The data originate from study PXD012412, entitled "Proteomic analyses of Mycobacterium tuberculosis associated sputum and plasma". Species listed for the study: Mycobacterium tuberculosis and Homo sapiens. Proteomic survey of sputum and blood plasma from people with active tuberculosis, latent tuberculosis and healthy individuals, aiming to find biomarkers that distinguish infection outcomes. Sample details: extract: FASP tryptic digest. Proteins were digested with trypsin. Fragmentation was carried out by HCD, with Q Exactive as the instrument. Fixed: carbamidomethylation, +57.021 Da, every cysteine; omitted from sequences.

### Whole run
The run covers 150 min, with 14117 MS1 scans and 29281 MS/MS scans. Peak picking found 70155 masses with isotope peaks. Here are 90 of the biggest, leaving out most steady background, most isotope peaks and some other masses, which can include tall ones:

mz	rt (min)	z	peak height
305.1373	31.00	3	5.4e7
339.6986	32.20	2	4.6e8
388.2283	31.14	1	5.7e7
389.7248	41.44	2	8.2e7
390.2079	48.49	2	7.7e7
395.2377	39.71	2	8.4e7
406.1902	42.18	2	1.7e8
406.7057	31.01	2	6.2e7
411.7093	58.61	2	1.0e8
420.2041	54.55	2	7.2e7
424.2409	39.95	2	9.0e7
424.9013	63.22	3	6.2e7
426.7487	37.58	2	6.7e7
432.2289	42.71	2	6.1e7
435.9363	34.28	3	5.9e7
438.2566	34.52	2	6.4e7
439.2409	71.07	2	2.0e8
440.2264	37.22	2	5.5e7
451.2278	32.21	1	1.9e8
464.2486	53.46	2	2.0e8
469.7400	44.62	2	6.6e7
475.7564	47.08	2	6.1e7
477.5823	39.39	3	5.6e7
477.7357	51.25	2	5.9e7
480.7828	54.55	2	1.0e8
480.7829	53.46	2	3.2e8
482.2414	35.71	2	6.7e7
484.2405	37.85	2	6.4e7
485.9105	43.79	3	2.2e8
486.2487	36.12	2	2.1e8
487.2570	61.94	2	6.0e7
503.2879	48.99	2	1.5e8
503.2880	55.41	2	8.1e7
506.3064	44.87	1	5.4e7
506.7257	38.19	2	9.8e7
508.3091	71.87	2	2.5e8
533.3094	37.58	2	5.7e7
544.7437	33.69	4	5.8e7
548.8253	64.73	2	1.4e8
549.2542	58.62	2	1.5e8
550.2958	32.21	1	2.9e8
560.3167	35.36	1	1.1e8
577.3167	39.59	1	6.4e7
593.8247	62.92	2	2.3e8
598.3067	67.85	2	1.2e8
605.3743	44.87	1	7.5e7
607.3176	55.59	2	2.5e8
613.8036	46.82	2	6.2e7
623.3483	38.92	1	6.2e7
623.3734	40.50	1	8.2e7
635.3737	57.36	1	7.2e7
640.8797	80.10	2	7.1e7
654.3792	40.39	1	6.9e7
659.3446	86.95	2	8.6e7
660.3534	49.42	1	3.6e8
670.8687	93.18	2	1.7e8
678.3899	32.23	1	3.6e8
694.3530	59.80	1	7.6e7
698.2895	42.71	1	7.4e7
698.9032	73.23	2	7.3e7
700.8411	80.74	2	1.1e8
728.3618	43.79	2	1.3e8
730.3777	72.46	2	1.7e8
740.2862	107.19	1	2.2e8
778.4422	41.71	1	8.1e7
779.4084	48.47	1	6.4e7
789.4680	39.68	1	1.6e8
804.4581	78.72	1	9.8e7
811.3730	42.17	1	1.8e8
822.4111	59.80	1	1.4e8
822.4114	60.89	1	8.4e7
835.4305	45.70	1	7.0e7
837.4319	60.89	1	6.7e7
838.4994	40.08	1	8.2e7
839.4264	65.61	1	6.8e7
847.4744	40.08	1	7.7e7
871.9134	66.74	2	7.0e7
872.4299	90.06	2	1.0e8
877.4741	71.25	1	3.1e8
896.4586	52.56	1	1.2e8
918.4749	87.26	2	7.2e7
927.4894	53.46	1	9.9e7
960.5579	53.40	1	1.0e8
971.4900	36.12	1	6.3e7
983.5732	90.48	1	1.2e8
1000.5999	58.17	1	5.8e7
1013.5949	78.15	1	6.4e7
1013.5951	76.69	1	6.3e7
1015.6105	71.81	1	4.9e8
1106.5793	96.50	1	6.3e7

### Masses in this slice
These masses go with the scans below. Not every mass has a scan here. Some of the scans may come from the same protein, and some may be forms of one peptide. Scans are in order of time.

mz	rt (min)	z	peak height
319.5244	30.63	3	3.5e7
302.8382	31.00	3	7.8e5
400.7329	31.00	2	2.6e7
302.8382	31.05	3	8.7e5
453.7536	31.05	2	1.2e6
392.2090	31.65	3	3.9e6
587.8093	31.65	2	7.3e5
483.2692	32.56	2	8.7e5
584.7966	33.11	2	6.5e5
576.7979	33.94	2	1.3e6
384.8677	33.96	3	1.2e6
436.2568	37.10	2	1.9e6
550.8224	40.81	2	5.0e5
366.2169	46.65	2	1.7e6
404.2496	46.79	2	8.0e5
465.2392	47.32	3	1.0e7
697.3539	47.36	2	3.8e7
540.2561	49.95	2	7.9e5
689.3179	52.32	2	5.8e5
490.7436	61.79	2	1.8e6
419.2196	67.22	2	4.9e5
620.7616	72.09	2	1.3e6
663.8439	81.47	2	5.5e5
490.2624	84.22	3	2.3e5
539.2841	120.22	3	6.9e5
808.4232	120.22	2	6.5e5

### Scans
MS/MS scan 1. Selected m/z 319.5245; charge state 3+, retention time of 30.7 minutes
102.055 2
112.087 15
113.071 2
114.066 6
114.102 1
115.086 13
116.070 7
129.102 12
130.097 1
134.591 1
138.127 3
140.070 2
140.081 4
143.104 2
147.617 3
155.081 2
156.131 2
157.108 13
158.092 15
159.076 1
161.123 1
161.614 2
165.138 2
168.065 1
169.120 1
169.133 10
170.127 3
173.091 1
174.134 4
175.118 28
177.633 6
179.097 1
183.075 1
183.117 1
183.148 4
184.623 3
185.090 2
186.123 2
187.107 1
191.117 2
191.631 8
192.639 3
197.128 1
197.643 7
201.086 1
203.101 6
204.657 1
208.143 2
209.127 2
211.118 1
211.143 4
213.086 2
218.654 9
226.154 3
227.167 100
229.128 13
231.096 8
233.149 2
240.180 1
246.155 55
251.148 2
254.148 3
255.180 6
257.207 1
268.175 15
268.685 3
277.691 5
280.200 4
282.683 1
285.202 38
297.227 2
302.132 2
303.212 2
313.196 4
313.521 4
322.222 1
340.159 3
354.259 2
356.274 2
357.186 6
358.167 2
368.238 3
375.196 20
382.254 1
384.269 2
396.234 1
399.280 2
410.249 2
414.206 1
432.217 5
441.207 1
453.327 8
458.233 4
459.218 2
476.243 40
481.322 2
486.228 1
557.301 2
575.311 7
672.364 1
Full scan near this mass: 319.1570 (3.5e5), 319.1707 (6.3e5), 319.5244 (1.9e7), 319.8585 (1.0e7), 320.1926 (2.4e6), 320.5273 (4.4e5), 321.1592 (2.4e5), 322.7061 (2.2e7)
Likeliest peptide: RKPVTEAR
ID confidence: near certain, 99%
Source protein: Lactotransferrin (LTF, P02788)
Ions assigned: imm. E 102.055, imm. R-NH3 112.087, b2-NH3^2+ 134.591, b2^2+ 143.104, y1-H2O 157.108, y1-NH3 158.092, PV-CO internal 169.133, EA-CO internal 173.091, y1 175.118, y3-H2O^2+ 179.097, EA-H2O internal 183.075, b3-NH3^2+ 183.117, b3^2+ 191.631, PV internal 197.128, EA internal 201.086, TE-CO internal 203.101, TE-H2O internal 213.086, KP internal 226.154, y2-NH3 229.128, TE internal 231.096, y2 246.155, a2 257.207, b2-NH3 268.175, b5-H2O^2+ 282.683, b2 285.202, TEA internal 302.132, p-H2O^3+ 313.521, a3 354.259, y3-H2O 357.186, y3-NH3 358.167, y3 375.196, b3 382.254, a4 453.327, y4-H2O 458.233, y4-NH3 459.218, y4 476.243, b4 481.322, y5-H2O 557.301, y5 575.311, y6 672.364

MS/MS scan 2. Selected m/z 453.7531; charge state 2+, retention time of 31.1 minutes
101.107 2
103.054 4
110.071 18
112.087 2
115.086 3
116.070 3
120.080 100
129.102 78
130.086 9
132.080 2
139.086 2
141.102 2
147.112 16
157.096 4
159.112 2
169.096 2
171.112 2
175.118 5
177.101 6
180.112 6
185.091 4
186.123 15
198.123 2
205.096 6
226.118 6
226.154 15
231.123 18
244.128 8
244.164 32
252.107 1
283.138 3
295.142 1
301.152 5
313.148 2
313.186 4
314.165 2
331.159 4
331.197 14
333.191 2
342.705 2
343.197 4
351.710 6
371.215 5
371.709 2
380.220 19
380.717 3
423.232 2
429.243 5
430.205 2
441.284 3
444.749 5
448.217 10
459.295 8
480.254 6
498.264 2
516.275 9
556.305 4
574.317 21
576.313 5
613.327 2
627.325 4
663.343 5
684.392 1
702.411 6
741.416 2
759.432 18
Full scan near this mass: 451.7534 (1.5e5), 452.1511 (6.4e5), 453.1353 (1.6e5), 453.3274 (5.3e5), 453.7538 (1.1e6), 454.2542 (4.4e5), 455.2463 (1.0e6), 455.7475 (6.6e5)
Likeliest peptide: FGKDKSPK
ID confidence: near certain, 99%
Source protein: Lactotransferrin (LTF, P02788)
Ions assigned: imm. K 101.107, imm. F 120.080, y1-H2O 129.102, y1-NH3 130.086, y1 147.112, SP-CO internal 157.096, a2 177.101, SP internal 185.091, GK internal 186.123, b2 205.096, y2-H2O 226.154, KD internal 244.128, y2 244.164, GKD internal 301.152, DKS-H2O internal 313.148, y3-H2O 313.186, DKS internal 331.159, y3 331.197, b3 333.191, y6-H2O^2+ 342.705, y6-NH3^2+ 343.197, y6^2+ 351.710, y7-H2O^2+ 371.215, y7-NH3^2+ 371.709, y7^2+ 380.220, GKDK internal 429.243, b4-H2O 430.205, y4-H2O 441.284, p-H2O^2+ 444.749, b4 448.217, y4 459.295, y5-H2O 556.305, y5 574.317, b5 576.313, b6 663.343, y6 702.411, y7-H2O 741.416, y7 759.432

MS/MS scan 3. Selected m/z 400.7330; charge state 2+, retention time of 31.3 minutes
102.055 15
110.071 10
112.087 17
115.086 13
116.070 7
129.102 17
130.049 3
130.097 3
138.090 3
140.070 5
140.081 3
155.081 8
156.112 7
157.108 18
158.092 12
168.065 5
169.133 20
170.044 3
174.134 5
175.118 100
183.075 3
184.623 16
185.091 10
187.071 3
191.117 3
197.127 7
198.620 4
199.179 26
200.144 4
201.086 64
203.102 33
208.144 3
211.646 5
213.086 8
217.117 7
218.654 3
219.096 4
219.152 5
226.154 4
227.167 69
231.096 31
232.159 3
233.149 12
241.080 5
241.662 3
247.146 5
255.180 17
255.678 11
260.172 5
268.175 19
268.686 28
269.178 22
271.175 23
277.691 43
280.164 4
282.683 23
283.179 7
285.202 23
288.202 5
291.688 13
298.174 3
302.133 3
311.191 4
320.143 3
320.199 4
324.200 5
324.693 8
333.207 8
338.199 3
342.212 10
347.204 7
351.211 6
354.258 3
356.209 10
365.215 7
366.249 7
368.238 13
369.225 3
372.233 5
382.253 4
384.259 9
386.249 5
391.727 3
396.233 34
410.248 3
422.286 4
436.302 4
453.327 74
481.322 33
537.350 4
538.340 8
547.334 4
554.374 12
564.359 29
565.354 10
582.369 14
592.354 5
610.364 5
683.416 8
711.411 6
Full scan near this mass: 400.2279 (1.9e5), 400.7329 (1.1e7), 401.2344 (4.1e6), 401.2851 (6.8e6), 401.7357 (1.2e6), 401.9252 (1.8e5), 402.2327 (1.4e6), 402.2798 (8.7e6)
Against scan 1, this peptide measures about 156.10 Da lighter. Shared peaks include scan 1's b2, b3 and b4. Shifted by that mass: that scan's y3 to 219.096 (y2 here), y4 to 320.143 (y3 here).
Likeliest peptide: RKPVTEA
ID confidence: very likely, 90%
Source protein: Lactotransferrin (LTF, P02788)
Ions assigned: imm. E 102.055, imm. R-NH3 112.087, y2-H2O 201.086, y2 219.096, b4-H2O^2+ 232.159, b2-NH3 268.175, PVT-H2O internal 280.164, b5-H2O^2+ 282.683, b2 285.202, b5^2+ 291.688, PVT internal 298.174, y3-H2O 302.133, y3 320.143, b6-H2O^2+ 347.204, a3 354.258, b6^2+ 356.209, b3 382.253, p-H2O^2+ 391.727, a4 453.327, b4 481.322, a5 554.374, b5-H2O 564.359, b5 582.369, a6 683.416, b6 711.411

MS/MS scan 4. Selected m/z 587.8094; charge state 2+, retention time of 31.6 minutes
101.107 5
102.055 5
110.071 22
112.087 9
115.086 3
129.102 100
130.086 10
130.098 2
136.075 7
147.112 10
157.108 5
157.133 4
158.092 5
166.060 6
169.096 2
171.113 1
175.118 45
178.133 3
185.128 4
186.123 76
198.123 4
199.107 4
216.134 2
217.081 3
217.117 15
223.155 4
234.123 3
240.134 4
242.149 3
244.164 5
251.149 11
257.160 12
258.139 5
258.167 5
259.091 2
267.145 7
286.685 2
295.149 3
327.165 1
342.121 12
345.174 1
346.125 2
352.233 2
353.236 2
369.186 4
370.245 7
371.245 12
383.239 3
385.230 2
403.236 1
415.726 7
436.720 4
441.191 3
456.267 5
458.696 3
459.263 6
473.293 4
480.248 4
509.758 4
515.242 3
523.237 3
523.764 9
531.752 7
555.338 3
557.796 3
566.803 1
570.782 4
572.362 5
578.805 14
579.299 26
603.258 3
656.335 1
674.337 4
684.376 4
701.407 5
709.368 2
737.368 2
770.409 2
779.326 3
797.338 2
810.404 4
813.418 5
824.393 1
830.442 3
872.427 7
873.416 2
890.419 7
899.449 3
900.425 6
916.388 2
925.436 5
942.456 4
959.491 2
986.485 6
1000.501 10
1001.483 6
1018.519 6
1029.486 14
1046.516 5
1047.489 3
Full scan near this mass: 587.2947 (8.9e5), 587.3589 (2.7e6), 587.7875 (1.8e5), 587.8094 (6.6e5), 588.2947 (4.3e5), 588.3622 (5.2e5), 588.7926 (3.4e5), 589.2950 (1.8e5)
Likeliest peptide: KSEEEVAARR
ID confidence: near certain, 99%
Source protein: Lactotransferrin (LTF, P02788)
Ions assigned: a1 101.107, imm. E 102.055, imm. R-NH3 112.087, y1-H2O 157.108, y1-NH3 158.092, y1 175.118, b2-H2O 198.123, b2-NH3 199.107, b2 216.134, VAA internal 242.149, y5^2+ 286.685, b3-H2O 327.165, b3 345.174, SEE internal 346.125, y3-NH3 385.230, y7^2+ 415.726, y4-NH3 456.267, y4 473.293, y8^2+ 480.248, y9-NH3^2+ 515.242, y9^2+ 523.764, y5-NH3 555.338, y5 572.362, p-H2O^2+ 578.805, p-NH3^2+ 579.299, b5 603.258, y6-NH3 684.376, y6 701.407, y7-NH3 813.418, y7 830.442, y8-NH3 942.456, y8 959.491, b9 1000.501, y9-NH3 1029.486, y9 1046.516

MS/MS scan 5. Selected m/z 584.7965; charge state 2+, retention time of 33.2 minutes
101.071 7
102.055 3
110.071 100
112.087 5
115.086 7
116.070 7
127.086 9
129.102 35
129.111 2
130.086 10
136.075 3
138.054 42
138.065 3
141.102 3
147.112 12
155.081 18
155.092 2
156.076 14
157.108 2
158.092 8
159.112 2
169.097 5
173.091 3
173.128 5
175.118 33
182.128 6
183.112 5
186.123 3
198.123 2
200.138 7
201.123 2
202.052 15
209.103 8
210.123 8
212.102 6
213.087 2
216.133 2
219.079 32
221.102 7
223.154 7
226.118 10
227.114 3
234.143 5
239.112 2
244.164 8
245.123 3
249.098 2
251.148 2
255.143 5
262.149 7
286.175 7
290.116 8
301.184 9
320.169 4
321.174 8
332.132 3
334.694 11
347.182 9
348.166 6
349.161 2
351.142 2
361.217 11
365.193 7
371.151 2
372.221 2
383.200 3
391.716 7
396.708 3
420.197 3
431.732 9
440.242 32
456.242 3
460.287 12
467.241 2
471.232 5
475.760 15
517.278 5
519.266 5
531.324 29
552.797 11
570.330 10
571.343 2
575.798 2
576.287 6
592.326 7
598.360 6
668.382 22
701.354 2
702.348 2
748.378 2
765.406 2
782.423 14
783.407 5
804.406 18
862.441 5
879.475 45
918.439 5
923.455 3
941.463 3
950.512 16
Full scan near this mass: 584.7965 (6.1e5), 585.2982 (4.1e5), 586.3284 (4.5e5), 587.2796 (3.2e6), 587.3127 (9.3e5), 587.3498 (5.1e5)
Likeliest peptide: AM(ox)APNHAVVSR
ID confidence: near certain, 99%
Source protein: Lactotransferrin (LTF, P02788)
Ions assigned: imm. H 110.071, imm. R-NH3 112.087, AP-CO internal 141.102, b2-CH4SO 155.081, y1-H2O 157.108, y1-NH3 158.092, AP internal 169.097, y1 175.118, HA internal 209.103, PN internal 212.102, b2 219.079, b3-CH4SO 226.118, y2-NH3 245.123, y2 262.149, VVS internal 286.175, b3 290.116, y6^2+ 334.694, PNH internal 349.161, y3 361.217, y7-NH3^2+ 383.200, y7^2+ 391.716, APNH internal 420.197, y8-NH3^2+ 431.732, y8^2+ 440.242, y4 460.287, y9^2+ 475.760, PNHAV internal 519.266, y5 531.324, p-CH4SO^2+ 552.797, p-NH3^2+ 576.287, y6 668.382, y7 782.423, y8 879.475, y9 950.512

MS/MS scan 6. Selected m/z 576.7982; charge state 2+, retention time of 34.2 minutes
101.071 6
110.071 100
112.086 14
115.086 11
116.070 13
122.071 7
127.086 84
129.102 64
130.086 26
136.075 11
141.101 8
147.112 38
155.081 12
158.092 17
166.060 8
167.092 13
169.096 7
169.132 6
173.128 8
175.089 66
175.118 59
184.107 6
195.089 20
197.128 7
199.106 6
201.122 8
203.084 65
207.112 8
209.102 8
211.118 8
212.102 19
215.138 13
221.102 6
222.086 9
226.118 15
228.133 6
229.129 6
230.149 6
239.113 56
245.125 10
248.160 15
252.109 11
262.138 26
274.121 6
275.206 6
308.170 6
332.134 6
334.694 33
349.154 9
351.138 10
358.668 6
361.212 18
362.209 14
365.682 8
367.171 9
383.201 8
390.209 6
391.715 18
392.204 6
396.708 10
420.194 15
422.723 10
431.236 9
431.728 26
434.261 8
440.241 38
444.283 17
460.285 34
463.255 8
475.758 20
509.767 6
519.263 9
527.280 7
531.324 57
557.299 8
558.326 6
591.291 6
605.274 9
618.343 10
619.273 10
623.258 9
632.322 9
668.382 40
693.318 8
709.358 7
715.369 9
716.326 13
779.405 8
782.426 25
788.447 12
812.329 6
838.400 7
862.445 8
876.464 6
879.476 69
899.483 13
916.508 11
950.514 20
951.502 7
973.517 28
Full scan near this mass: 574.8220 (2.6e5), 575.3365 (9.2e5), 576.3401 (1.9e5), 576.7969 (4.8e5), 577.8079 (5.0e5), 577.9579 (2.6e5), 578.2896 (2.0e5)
Against scan 5, this peptide measures about 16.00 Da lighter. Shared peaks include that scan's y6, y6^2+, y7, y7^2+, y8, y8^2+, y9 and y9^2+. Shifted by that mass: that scan's b2 to 203.084, b3 to 274.121.
Likeliest peptide: AMAPNHAVVSR
ID confidence: near certain, 99%
Source protein: Lactotransferrin (LTF, P02788)
Ions assigned: imm. H 110.071, imm. R-NH3 112.086, AP-CO internal 141.101, y1-NH3 158.092, AP internal 169.096, a2 175.089, y1 175.118, PN-CO internal 184.107, b2 203.084, HA internal 209.102, PN internal 212.102, y2-NH3 245.125, NH internal 252.109, b3 274.121, HAV internal 308.170, y6^2+ 334.694, y7-NH3^2+ 383.201, y7^2+ 391.715, APNH internal 420.194, y8-H2O^2+ 431.236, y8-NH3^2+ 431.728, y8^2+ 440.241, y4 460.285, y9^2+ 475.758, PNHAV internal 519.263, y5 531.324, y6 668.382, y7 782.426, y8-NH3 862.445, y8 879.476, y9 950.514

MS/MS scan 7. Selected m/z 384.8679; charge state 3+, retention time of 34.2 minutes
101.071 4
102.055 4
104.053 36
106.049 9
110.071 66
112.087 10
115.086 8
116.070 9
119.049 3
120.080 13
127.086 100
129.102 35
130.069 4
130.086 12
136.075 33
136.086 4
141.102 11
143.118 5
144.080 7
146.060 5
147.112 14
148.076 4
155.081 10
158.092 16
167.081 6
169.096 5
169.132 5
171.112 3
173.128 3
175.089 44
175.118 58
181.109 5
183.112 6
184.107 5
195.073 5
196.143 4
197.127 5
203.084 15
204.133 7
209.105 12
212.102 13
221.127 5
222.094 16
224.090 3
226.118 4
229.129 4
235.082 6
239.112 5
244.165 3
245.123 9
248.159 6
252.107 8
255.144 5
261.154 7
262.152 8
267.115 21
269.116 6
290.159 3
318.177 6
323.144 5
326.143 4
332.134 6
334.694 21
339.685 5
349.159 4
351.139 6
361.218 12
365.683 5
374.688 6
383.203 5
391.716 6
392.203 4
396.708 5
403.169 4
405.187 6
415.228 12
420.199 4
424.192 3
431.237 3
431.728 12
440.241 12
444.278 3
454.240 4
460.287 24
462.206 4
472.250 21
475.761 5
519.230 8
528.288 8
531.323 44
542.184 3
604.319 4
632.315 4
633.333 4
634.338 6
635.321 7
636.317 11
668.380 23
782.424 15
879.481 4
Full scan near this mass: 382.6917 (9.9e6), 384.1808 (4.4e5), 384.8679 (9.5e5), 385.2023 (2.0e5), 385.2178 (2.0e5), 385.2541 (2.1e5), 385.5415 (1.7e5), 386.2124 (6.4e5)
Same neutral mass as scan 6, in a different charge state and at about the same time. Shared peaks include that scan's y5, y6, y6^2+, y7, y7^2+, y8, y8^2+ and y9^2+.
Likeliest peptide: AMAPNHAVVSR
ID confidence: near certain, 99%
Source protein: Lactotransferrin (LTF, P02788)
Ions assigned: imm. M 104.053, imm. H 110.071, imm. R-NH3 112.087, y1-NH3 158.092, a2 175.089, y1 175.118, b2 203.084, y2-NH3 245.123, y2 262.152, NHA internal 323.144, y6^2+ 334.694, PNH internal 349.159, y3 361.218, y7-NH3^2+ 383.203, y7^2+ 391.716, APNH internal 420.199, y8-H2O^2+ 431.237, y8-NH3^2+ 431.728, y8^2+ 440.241, y4 460.287, y9^2+ 475.761, y5 531.323, y6 668.380, y7 782.424, y8 879.481

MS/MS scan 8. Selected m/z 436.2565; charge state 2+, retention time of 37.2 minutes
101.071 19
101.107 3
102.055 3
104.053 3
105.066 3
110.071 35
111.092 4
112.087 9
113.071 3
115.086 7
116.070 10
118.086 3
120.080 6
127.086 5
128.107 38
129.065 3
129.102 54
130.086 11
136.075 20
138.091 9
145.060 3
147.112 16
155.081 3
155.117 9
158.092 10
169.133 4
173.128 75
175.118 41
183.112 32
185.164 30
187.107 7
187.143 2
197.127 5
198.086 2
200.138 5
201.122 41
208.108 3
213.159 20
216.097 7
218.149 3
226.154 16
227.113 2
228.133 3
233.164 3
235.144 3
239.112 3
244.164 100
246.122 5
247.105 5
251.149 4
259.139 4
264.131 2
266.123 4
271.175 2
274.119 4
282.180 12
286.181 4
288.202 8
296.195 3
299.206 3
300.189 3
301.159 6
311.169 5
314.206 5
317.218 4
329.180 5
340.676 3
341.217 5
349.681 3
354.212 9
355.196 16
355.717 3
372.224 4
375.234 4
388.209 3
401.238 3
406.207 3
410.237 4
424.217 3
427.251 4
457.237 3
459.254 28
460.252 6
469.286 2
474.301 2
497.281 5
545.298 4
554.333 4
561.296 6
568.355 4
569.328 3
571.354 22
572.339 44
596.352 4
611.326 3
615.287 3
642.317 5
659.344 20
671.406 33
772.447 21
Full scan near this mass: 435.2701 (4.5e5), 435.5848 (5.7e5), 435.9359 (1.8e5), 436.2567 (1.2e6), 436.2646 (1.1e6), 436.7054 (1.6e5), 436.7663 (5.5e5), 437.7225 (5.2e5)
Likeliest peptide: GSRPVVTR
ID confidence: very likely, 85%
Source protein: Mucin-5B (MUC5B, Q9HC84)
Ions assigned: imm. R-NH3 112.087, b2 145.060, y1-NH3 158.092, y1 175.118, y2-NH3 259.139, y5^2+ 286.181, b3 301.159, y6-NH3^2+ 355.717, y3 375.234, p-H2O^2+ 427.251, a5 469.286, y4 474.301, b5 497.281, y5-NH3 554.333, a6 568.355, y5 571.354, b6 596.352

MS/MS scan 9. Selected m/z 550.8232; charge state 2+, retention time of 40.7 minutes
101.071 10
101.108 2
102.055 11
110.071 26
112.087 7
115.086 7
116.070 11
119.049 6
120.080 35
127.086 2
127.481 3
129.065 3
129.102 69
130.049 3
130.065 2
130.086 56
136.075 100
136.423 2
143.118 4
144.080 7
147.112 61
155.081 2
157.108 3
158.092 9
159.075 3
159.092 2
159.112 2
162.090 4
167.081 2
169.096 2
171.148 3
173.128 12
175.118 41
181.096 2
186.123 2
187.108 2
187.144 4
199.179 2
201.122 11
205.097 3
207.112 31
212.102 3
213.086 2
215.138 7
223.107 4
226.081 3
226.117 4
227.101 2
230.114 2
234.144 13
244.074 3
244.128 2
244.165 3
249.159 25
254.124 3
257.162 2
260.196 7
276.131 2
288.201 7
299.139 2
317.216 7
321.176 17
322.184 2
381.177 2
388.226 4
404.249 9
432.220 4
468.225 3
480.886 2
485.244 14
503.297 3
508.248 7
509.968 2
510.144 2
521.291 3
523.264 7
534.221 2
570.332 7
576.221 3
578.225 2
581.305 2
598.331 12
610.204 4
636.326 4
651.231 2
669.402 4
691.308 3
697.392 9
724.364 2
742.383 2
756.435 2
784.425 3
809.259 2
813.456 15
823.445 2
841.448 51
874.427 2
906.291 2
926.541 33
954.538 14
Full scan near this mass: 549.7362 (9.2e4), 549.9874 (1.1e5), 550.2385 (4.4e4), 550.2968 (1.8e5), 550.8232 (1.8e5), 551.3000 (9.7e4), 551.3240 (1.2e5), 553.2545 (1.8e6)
Likeliest peptide: VNRDIVSGLK
ID confidence: near certain, 99%
Source protein: Rho GDP-dissociation inhibitor 2 (ARHGDIB, P52566)
Ions assigned: imm. K 101.108, imm. R-NH3 112.087, y1-H2O 129.102, y1-NH3 130.086, y1 147.112, a2 186.123, VSG-H2O internal 226.117, VSG internal 244.128, y2 260.196, y3 317.216, y4 404.249, b4-NH3 468.225, b4 485.244, a5 570.332, b5-NH3 581.305, b5 598.331, a6 669.402, b6 697.392, a7 756.435, b7 784.425, a8 813.456, b8-H2O 823.445, b8 841.448, a9 926.541, b9 954.538

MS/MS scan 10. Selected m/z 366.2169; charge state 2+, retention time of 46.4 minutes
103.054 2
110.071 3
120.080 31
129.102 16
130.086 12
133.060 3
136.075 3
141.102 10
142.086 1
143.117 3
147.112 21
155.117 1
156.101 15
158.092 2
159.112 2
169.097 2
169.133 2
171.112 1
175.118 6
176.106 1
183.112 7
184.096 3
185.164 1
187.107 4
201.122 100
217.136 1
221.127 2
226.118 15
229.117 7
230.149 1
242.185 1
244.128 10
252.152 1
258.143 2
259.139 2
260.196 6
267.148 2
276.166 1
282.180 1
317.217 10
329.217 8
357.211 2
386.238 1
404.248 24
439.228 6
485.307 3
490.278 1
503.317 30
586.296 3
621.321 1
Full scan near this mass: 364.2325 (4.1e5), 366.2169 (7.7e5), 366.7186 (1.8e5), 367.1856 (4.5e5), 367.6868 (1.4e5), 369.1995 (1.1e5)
Relative to scan 9, this peptide measures about 369.21 Da lighter. Shared peaks include scan 9's y1, y2, y3 and y4. Shifted by that mass: that scan's b5 to 229.117 (b2 here).
Likeliest peptide: DIVSGLK
ID confidence: near certain, 98%
Source protein: Rho GDP-dissociation inhibitor 2 (ARHGDIB, P52566) (or a close relative)
Ions assigned: y1-H2O 129.102, y1-NH3 130.086, GL-CO internal 143.117, y1 147.112, VS-CO internal 159.112, VS-H2O internal 169.097, GL internal 171.112, VS internal 187.107, a2 201.122, VSG-H2O internal 226.118, b2 229.117, y2-H2O 242.185, VSG internal 244.128, SGL internal 258.143, y2 260.196, y3 317.217, p-H2O^2+ 357.211, y4-H2O 386.238, y4 404.248, y5-H2O 485.307, y5 503.317

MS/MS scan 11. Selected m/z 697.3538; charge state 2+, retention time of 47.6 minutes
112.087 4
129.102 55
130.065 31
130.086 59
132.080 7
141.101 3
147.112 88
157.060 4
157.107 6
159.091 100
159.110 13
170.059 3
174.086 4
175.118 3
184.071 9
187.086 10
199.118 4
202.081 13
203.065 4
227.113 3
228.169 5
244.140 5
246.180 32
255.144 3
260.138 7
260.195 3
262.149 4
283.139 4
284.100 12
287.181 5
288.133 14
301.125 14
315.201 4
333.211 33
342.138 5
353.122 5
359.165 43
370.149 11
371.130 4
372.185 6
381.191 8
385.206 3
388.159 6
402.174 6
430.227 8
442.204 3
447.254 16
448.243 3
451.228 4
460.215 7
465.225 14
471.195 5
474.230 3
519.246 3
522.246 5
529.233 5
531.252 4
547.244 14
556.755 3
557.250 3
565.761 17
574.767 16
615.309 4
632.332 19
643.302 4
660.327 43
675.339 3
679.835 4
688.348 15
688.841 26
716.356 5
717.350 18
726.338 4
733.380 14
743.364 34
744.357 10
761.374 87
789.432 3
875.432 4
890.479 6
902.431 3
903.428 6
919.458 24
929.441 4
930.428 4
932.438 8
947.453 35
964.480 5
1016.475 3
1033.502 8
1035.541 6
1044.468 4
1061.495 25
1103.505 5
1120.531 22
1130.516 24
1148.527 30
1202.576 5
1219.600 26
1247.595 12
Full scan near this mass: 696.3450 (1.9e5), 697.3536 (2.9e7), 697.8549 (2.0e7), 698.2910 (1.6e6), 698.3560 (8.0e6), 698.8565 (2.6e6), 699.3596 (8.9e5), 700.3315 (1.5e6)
Likeliest peptide: RSDTSLTWNSVK
ID confidence: near certain, 99%
Source protein: Lactotransferrin (LTF, P02788)
Ions assigned: imm. R-NH3 112.087, y1-H2O 129.102, y1-NH3 130.086, y1 147.112, imm. W 159.091, NS-CO internal 174.086, NS-H2O internal 184.071, NS internal 202.081, SD internal 203.065, b2-NH3 227.113, y2-H2O 228.169, b2 244.140, y2 246.180, TW-CO internal 260.138, TW internal 288.133, WN internal 301.125, y3-H2O 315.201, y3 333.211, b3-NH3 342.138, b3 359.165, WNS-H2O internal 370.149, b7-H2O^2+ 372.185, b7^2+ 381.191, WNS internal 388.159, TWN internal 402.174, y4-NH3 430.227, b4-H2O 442.204, y4 447.254, b4 460.215, b8-H2O^2+ 465.225, b8^2+ 474.230, a5 519.246, b9-H2O^2+ 522.246, b5-H2O 529.233, b9^2+ 531.252, b5 547.244, b10-H2O^2+ 565.761, b10^2+ 574.767, a6 632.332, b6-NH3 643.302, b6 660.327, p-H2O^2+ 688.348, p-NH3^2+ 688.841, y6-NH3 717.350, a7 733.380, b7-H2O 743.364, b7 761.374, a8 919.458, b8-H2O 929.441, b8-NH3 930.428, b8 947.453, a9 1033.502, y9 1035.541, b9-NH3 1044.468, b9 1061.495, a10 1120.531, b10-H2O 1130.516, b10 1148.527, a11 1219.600, b11 1247.595

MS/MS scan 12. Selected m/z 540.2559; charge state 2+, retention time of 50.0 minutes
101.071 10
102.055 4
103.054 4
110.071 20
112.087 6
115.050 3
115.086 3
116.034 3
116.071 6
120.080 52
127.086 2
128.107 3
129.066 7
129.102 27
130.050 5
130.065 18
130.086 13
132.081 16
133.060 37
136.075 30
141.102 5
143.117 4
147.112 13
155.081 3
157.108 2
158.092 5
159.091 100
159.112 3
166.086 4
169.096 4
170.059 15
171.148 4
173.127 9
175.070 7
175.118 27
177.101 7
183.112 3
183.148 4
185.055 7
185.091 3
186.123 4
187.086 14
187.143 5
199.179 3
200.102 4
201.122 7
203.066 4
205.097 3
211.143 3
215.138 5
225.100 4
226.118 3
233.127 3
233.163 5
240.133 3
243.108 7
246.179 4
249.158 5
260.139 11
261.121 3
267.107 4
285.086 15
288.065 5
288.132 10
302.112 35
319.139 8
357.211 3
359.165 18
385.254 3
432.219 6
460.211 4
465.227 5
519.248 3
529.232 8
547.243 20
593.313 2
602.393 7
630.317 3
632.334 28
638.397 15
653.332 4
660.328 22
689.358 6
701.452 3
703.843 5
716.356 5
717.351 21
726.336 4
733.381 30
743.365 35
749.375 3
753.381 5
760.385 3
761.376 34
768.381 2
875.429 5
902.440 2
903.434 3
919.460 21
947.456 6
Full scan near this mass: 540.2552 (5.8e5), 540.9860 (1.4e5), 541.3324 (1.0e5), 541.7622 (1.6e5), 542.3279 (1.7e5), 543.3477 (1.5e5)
Relative to scan 11, the neutral mass is about 314.20 Da lighter. Shared peaks include scan 11's b3, b4, b5, b6, b7 and b8. Moved by the same mass: that scan's y4 to 133.060 (y1 here).
Likeliest peptide: RSDTSLTWN
ID confidence: near certain, 99%
Source protein: Lactotransferrin (LTF, P02788)
Ions assigned: imm. R-NH3 112.087, y1-H2O 115.050, y1-NH3 116.034, y1 133.060, imm. W 159.091, y2-NH3 302.112, y2 319.139, b3 359.165, a4 432.219, b4 460.211, b8-H2O^2+ 465.227, a5 519.248, b5-H2O 529.232, b5 547.243, a6 632.334, b6 660.328, a7 733.381, b7-H2O 743.365, b7 761.376, a8 919.460, b8 947.456

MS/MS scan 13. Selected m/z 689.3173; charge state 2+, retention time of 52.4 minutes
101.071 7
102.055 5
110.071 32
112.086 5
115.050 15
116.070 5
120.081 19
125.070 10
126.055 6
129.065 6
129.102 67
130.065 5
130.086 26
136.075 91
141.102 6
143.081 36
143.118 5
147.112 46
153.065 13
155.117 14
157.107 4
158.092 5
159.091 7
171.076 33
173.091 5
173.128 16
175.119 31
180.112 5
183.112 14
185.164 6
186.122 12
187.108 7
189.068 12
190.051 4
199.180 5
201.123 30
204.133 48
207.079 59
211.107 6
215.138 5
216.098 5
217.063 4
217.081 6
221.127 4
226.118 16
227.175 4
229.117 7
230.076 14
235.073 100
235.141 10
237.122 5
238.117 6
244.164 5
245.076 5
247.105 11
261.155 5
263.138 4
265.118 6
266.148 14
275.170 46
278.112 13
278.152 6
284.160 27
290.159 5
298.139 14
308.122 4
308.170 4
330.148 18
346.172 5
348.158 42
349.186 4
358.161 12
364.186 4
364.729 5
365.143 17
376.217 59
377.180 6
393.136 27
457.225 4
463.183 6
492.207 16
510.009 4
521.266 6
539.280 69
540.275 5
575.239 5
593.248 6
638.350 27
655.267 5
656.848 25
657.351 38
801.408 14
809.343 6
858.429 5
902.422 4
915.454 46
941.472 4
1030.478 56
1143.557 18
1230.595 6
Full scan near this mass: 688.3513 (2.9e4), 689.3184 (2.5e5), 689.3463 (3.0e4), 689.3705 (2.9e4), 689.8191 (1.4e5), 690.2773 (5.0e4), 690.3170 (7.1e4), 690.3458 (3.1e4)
Likeliest peptide: M(ox)SLDGGYVYTAGK
ID confidence: near certain, 99%
Source protein: Lactotransferrin (LTF, P02788)
Ions assigned: AG-CO internal 101.071, GG internal 115.050, AG internal 129.065, y1-H2O 129.102, y1-NH3 130.086, imm. Y 136.075, y1 147.112, b2-CH4SO 171.076, TA internal 173.091, SL-CO internal 173.128, SL-H2O internal 183.112, y2-H2O 186.122, y2-NH3 187.108, SL internal 201.123, y2 204.133, a2 207.079, b2-H2O 217.063, LD internal 229.117, DGG internal 230.076, b2 235.073, YV-CO internal 235.141, YT-CO internal 237.122, YT-H2O internal 247.105, YV internal 263.138, YT internal 265.118, y3 275.170, GGY internal 278.112, b3-CH4SO 284.160, b3-H2O 330.148, VYT-H2O internal 346.172, b3 348.158, VYT internal 364.186, y4 376.217, GGYV internal 377.180, DGGY internal 393.136, b4 463.183, y5-H2O 521.266, y5 539.280, y6 638.350, y7 801.408, y8 858.429, y9 915.454, y10 1030.478, y11 1143.557, y12 1230.595

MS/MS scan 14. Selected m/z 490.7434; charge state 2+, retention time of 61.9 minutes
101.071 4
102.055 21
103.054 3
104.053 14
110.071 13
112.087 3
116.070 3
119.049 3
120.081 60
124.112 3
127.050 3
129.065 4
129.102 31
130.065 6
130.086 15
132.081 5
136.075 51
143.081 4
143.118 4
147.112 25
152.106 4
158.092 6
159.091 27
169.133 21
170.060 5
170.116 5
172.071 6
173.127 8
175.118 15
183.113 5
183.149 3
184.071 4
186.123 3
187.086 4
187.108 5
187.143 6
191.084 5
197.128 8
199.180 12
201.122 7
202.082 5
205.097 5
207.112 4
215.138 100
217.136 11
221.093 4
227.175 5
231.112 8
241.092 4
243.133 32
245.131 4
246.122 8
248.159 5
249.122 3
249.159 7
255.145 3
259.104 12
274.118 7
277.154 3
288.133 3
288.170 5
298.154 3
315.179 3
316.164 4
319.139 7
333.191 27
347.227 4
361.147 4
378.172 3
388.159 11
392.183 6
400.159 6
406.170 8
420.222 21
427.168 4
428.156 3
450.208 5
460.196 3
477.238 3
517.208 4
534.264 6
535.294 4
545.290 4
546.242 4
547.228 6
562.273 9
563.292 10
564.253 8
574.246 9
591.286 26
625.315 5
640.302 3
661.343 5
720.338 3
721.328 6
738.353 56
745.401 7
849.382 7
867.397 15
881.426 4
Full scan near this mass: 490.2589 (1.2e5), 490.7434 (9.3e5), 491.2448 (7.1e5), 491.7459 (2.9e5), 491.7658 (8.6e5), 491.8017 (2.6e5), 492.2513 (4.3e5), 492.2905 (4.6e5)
Likeliest peptide: LEFGNSWK
ID confidence: near certain, 99%
Source protein: Mucin-5B (MUC5B, Q9HC84) (or a close relative)
Ions assigned: imm. E 102.055, imm. F 120.081, y1-H2O 129.102, y1-NH3 130.086, y1 147.112, imm. W 159.091, GN internal 172.071, NS-H2O internal 184.071, NS internal 202.082, FG internal 205.097, a2 215.138, GNS-H2O internal 241.092, b2 243.133, SW-CO internal 246.122, GNS internal 259.104, SW internal 274.118, y2-H2O 315.179, y2-NH3 316.164, FGN internal 319.139, y2 333.191, NSW internal 388.159, FGNS internal 406.170, y3 420.222, y4 534.264, y5 591.286, y6-H2O 720.338, y6-NH3 721.328, y6 738.353, y7-H2O 849.382, y7 867.397

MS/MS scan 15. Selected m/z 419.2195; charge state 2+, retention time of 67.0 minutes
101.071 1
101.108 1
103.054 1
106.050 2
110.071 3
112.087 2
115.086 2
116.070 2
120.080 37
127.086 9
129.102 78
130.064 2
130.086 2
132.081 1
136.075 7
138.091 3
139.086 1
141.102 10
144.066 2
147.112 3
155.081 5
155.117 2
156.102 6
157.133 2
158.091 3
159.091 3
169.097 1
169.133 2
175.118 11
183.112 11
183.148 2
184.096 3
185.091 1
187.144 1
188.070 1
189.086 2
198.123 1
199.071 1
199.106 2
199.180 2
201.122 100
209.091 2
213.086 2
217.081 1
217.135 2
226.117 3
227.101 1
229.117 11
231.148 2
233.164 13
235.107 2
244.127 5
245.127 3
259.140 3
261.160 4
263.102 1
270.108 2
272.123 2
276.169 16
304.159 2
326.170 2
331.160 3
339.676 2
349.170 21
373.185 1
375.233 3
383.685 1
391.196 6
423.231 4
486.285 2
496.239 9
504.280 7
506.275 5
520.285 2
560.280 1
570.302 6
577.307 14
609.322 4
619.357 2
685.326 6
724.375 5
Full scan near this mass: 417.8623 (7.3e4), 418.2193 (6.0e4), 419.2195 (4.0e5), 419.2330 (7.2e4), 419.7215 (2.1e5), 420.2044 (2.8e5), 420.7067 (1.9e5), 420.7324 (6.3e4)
Likeliest peptide: unassigned

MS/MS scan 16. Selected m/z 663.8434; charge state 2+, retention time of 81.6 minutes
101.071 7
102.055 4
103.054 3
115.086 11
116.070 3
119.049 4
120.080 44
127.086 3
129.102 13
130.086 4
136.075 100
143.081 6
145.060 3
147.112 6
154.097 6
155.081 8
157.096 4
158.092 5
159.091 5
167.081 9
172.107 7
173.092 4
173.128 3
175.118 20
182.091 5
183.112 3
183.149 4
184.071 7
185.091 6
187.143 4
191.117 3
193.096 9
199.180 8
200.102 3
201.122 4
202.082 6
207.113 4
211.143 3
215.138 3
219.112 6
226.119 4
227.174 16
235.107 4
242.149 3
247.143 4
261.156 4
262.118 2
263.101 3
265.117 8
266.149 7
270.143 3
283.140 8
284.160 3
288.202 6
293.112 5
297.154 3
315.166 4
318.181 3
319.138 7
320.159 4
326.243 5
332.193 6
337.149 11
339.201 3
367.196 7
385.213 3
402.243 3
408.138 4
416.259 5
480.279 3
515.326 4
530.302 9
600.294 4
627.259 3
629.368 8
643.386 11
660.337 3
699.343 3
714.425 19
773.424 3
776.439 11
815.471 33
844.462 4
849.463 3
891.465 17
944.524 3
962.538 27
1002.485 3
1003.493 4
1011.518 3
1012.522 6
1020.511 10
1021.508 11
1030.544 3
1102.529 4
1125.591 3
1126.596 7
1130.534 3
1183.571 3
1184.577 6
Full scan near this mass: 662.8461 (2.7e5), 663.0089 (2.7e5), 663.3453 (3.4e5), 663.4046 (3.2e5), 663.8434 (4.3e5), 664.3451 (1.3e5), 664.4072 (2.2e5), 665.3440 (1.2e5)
Likeliest peptide: GSGYFTAIQNLR
ID confidence: near certain, 99%
Source protein: Lactotransferrin (LTF, P02788)
Ions assigned: imm. Q 101.071, imm. F 120.080, imm. Y 136.075, b2 145.060, TA-H2O internal 155.081, y1-NH3 158.092, TA internal 173.092, y1 175.118, b3-H2O 184.071, b3 202.082, IQ internal 242.149, y2 288.202, FTA internal 320.159, y3 402.243, y4 530.302, y5 643.386, y6 714.425, y7 815.471, y8-H2O 944.524, y8 962.538, y9 1125.591

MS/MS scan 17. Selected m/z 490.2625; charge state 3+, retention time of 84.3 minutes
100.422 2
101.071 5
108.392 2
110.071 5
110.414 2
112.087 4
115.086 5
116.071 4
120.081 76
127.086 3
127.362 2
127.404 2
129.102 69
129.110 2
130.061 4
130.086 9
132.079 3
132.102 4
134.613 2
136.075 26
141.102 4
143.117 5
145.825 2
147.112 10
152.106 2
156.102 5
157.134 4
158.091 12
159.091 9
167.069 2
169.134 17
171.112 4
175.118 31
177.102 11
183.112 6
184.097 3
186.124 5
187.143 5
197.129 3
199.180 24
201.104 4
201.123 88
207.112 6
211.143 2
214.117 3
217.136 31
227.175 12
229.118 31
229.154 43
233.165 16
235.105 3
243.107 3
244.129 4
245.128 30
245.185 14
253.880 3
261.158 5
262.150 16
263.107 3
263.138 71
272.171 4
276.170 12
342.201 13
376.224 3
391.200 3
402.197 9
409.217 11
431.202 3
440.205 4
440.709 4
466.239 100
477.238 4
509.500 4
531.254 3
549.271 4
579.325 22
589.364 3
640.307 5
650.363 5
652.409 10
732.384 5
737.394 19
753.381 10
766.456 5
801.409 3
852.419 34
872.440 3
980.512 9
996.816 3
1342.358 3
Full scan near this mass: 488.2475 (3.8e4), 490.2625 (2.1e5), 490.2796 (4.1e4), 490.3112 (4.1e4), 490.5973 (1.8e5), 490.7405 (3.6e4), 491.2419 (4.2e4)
Likeliest peptide: DLLFKDSAIGFSR
ID confidence: near certain, 99%
Source protein: Lactotransferrin (LTF, P02788)
Ions assigned: imm. R-NH3 112.087, imm. F 120.081, IG-CO internal 143.117, y1-NH3 158.091, IG internal 171.112, y1 175.118, LL-CO internal 199.180, a2 201.123, FS-CO internal 207.112, LL internal 227.175, b2 229.118, LF-CO internal 233.165, FS internal 235.105, KD internal 244.129, y2-NH3 245.128, LF internal 261.158, y2 262.150, FK internal 276.170, b3 342.201, KDSA internal 402.197, y3 409.217, y4 466.239, y5 579.325, y6 650.363, b6 732.384, y7 737.394, b7-H2O 801.409, y8 852.419, b8-H2O 872.440, y9 980.512

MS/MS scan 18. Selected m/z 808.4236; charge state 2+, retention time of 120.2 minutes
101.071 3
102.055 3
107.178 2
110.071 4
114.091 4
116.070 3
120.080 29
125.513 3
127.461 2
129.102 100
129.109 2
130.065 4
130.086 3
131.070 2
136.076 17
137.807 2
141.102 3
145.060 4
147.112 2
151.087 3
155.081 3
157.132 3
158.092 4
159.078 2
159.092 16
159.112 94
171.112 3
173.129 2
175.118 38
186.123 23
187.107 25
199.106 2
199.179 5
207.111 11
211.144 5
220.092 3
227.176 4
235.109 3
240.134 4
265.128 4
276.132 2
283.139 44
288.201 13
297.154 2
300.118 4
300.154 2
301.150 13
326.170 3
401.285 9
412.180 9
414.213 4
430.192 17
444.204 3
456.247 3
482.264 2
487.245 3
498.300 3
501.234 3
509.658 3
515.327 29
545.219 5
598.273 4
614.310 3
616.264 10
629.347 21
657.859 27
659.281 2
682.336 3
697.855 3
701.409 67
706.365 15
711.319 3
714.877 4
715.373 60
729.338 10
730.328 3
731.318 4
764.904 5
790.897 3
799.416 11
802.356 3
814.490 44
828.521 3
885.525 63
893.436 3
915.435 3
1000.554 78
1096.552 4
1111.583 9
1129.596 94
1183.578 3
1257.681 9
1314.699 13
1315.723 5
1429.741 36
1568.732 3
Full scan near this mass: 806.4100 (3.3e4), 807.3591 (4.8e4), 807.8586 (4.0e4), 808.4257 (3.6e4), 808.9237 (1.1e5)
Likeliest peptide: SVN(deam)GKEDAIWNLLR
ID confidence: near certain, 99%
Source protein: Lactotransferrin (LTF, P02788)
Ions assigned: imm. E 102.055, y1-NH3 158.092, imm. W 159.092, a2 159.112, y1 175.118, GK internal 186.123, b2 187.107, LL-CO internal 199.179, LL internal 227.176, y2 288.201, DAI internal 300.154, N(deam)GK internal 301.150, y3 401.285, IWN internal 414.213, N(deam)GKE internal 430.192, KEDA internal 444.204, b5 487.245, y4-NH3 498.300, y4 515.327, b6-H2O 598.273, y10^2+ 629.347, y11^2+ 657.859, y5 701.409, y12-H2O^2+ 706.365, y12^2+ 715.373, b7 731.318, y13^2+ 764.904, p-H2O^2+ 799.416, b8 802.356, y6 814.490, y7 885.525, b9 915.435, y8 1000.554, y9-H2O 1111.583, y9 1129.596, y10 1257.681, y11 1314.699, y12 1429.741

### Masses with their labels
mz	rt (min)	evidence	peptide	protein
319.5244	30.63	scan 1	RKPVTEAR	LTF
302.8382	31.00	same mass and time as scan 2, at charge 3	FGKDKSPK	LTF
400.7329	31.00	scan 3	RKPVTEA	LTF
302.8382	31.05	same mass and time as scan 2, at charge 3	FGKDKSPK	LTF
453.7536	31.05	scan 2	FGKDKSPK	LTF
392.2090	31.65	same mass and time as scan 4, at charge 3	KSEEEVAARR	LTF
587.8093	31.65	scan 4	KSEEEVAARR	LTF
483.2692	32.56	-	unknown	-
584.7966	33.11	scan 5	AM(ox)APNHAVVSR	LTF
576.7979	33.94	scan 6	AMAPNHAVVSR	LTF
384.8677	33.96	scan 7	AMAPNHAVVSR	LTF
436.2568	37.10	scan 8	GSRPVVTR	MUC5B
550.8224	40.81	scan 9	VNRDIVSGLK	ARHGDIB
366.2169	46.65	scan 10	DIVSGLK	ARHGDIB (or a close relative)
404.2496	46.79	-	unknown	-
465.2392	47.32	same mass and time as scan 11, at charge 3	RSDTSLTWNSVK	LTF
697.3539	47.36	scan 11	RSDTSLTWNSVK	LTF
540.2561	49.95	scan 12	RSDTSLTWN	LTF
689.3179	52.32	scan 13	M(ox)SLDGGYVYTAGK	LTF
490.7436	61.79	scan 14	LEFGNSWK	MUC5B (or a close relative)
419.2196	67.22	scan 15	unknown	-
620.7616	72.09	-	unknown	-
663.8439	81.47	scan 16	GSGYFTAIQNLR	LTF
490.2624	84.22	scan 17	DLLFKDSAIGFSR	LTF
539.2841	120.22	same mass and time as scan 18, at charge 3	SVN(deam)GKEDAIWNLLR	LTF
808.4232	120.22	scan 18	SVN(deam)GKEDAIWNLLR	LTF

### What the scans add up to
- Scans 1, 2, 3, 4, 5, 6, 7, 11, 12, 13, 16, 17 and 18: 11 peptides of Lactotransferrin (LTF, P02788). These scans cover residues 278-291, 297-304, 316-328, 340-361, 411-423, 462-473, 599-606 and 611-621 of its 710 residues.
- Scans 8 and 14: 2 peptides of Mucin-5B (MUC5B, Q9HC84). These scans cover residues 124-131 and 1049-1056 of its 5762 residues. 1 of the peptides could also come from a close relative.
- Scans 9 and 10: 2 peptides of Rho GDP-dissociation inhibitor 2 (ARHGDIB, P52566). These scans cover residues 115-124 of its 201 residues. 1 of the peptides could also come from a close relative.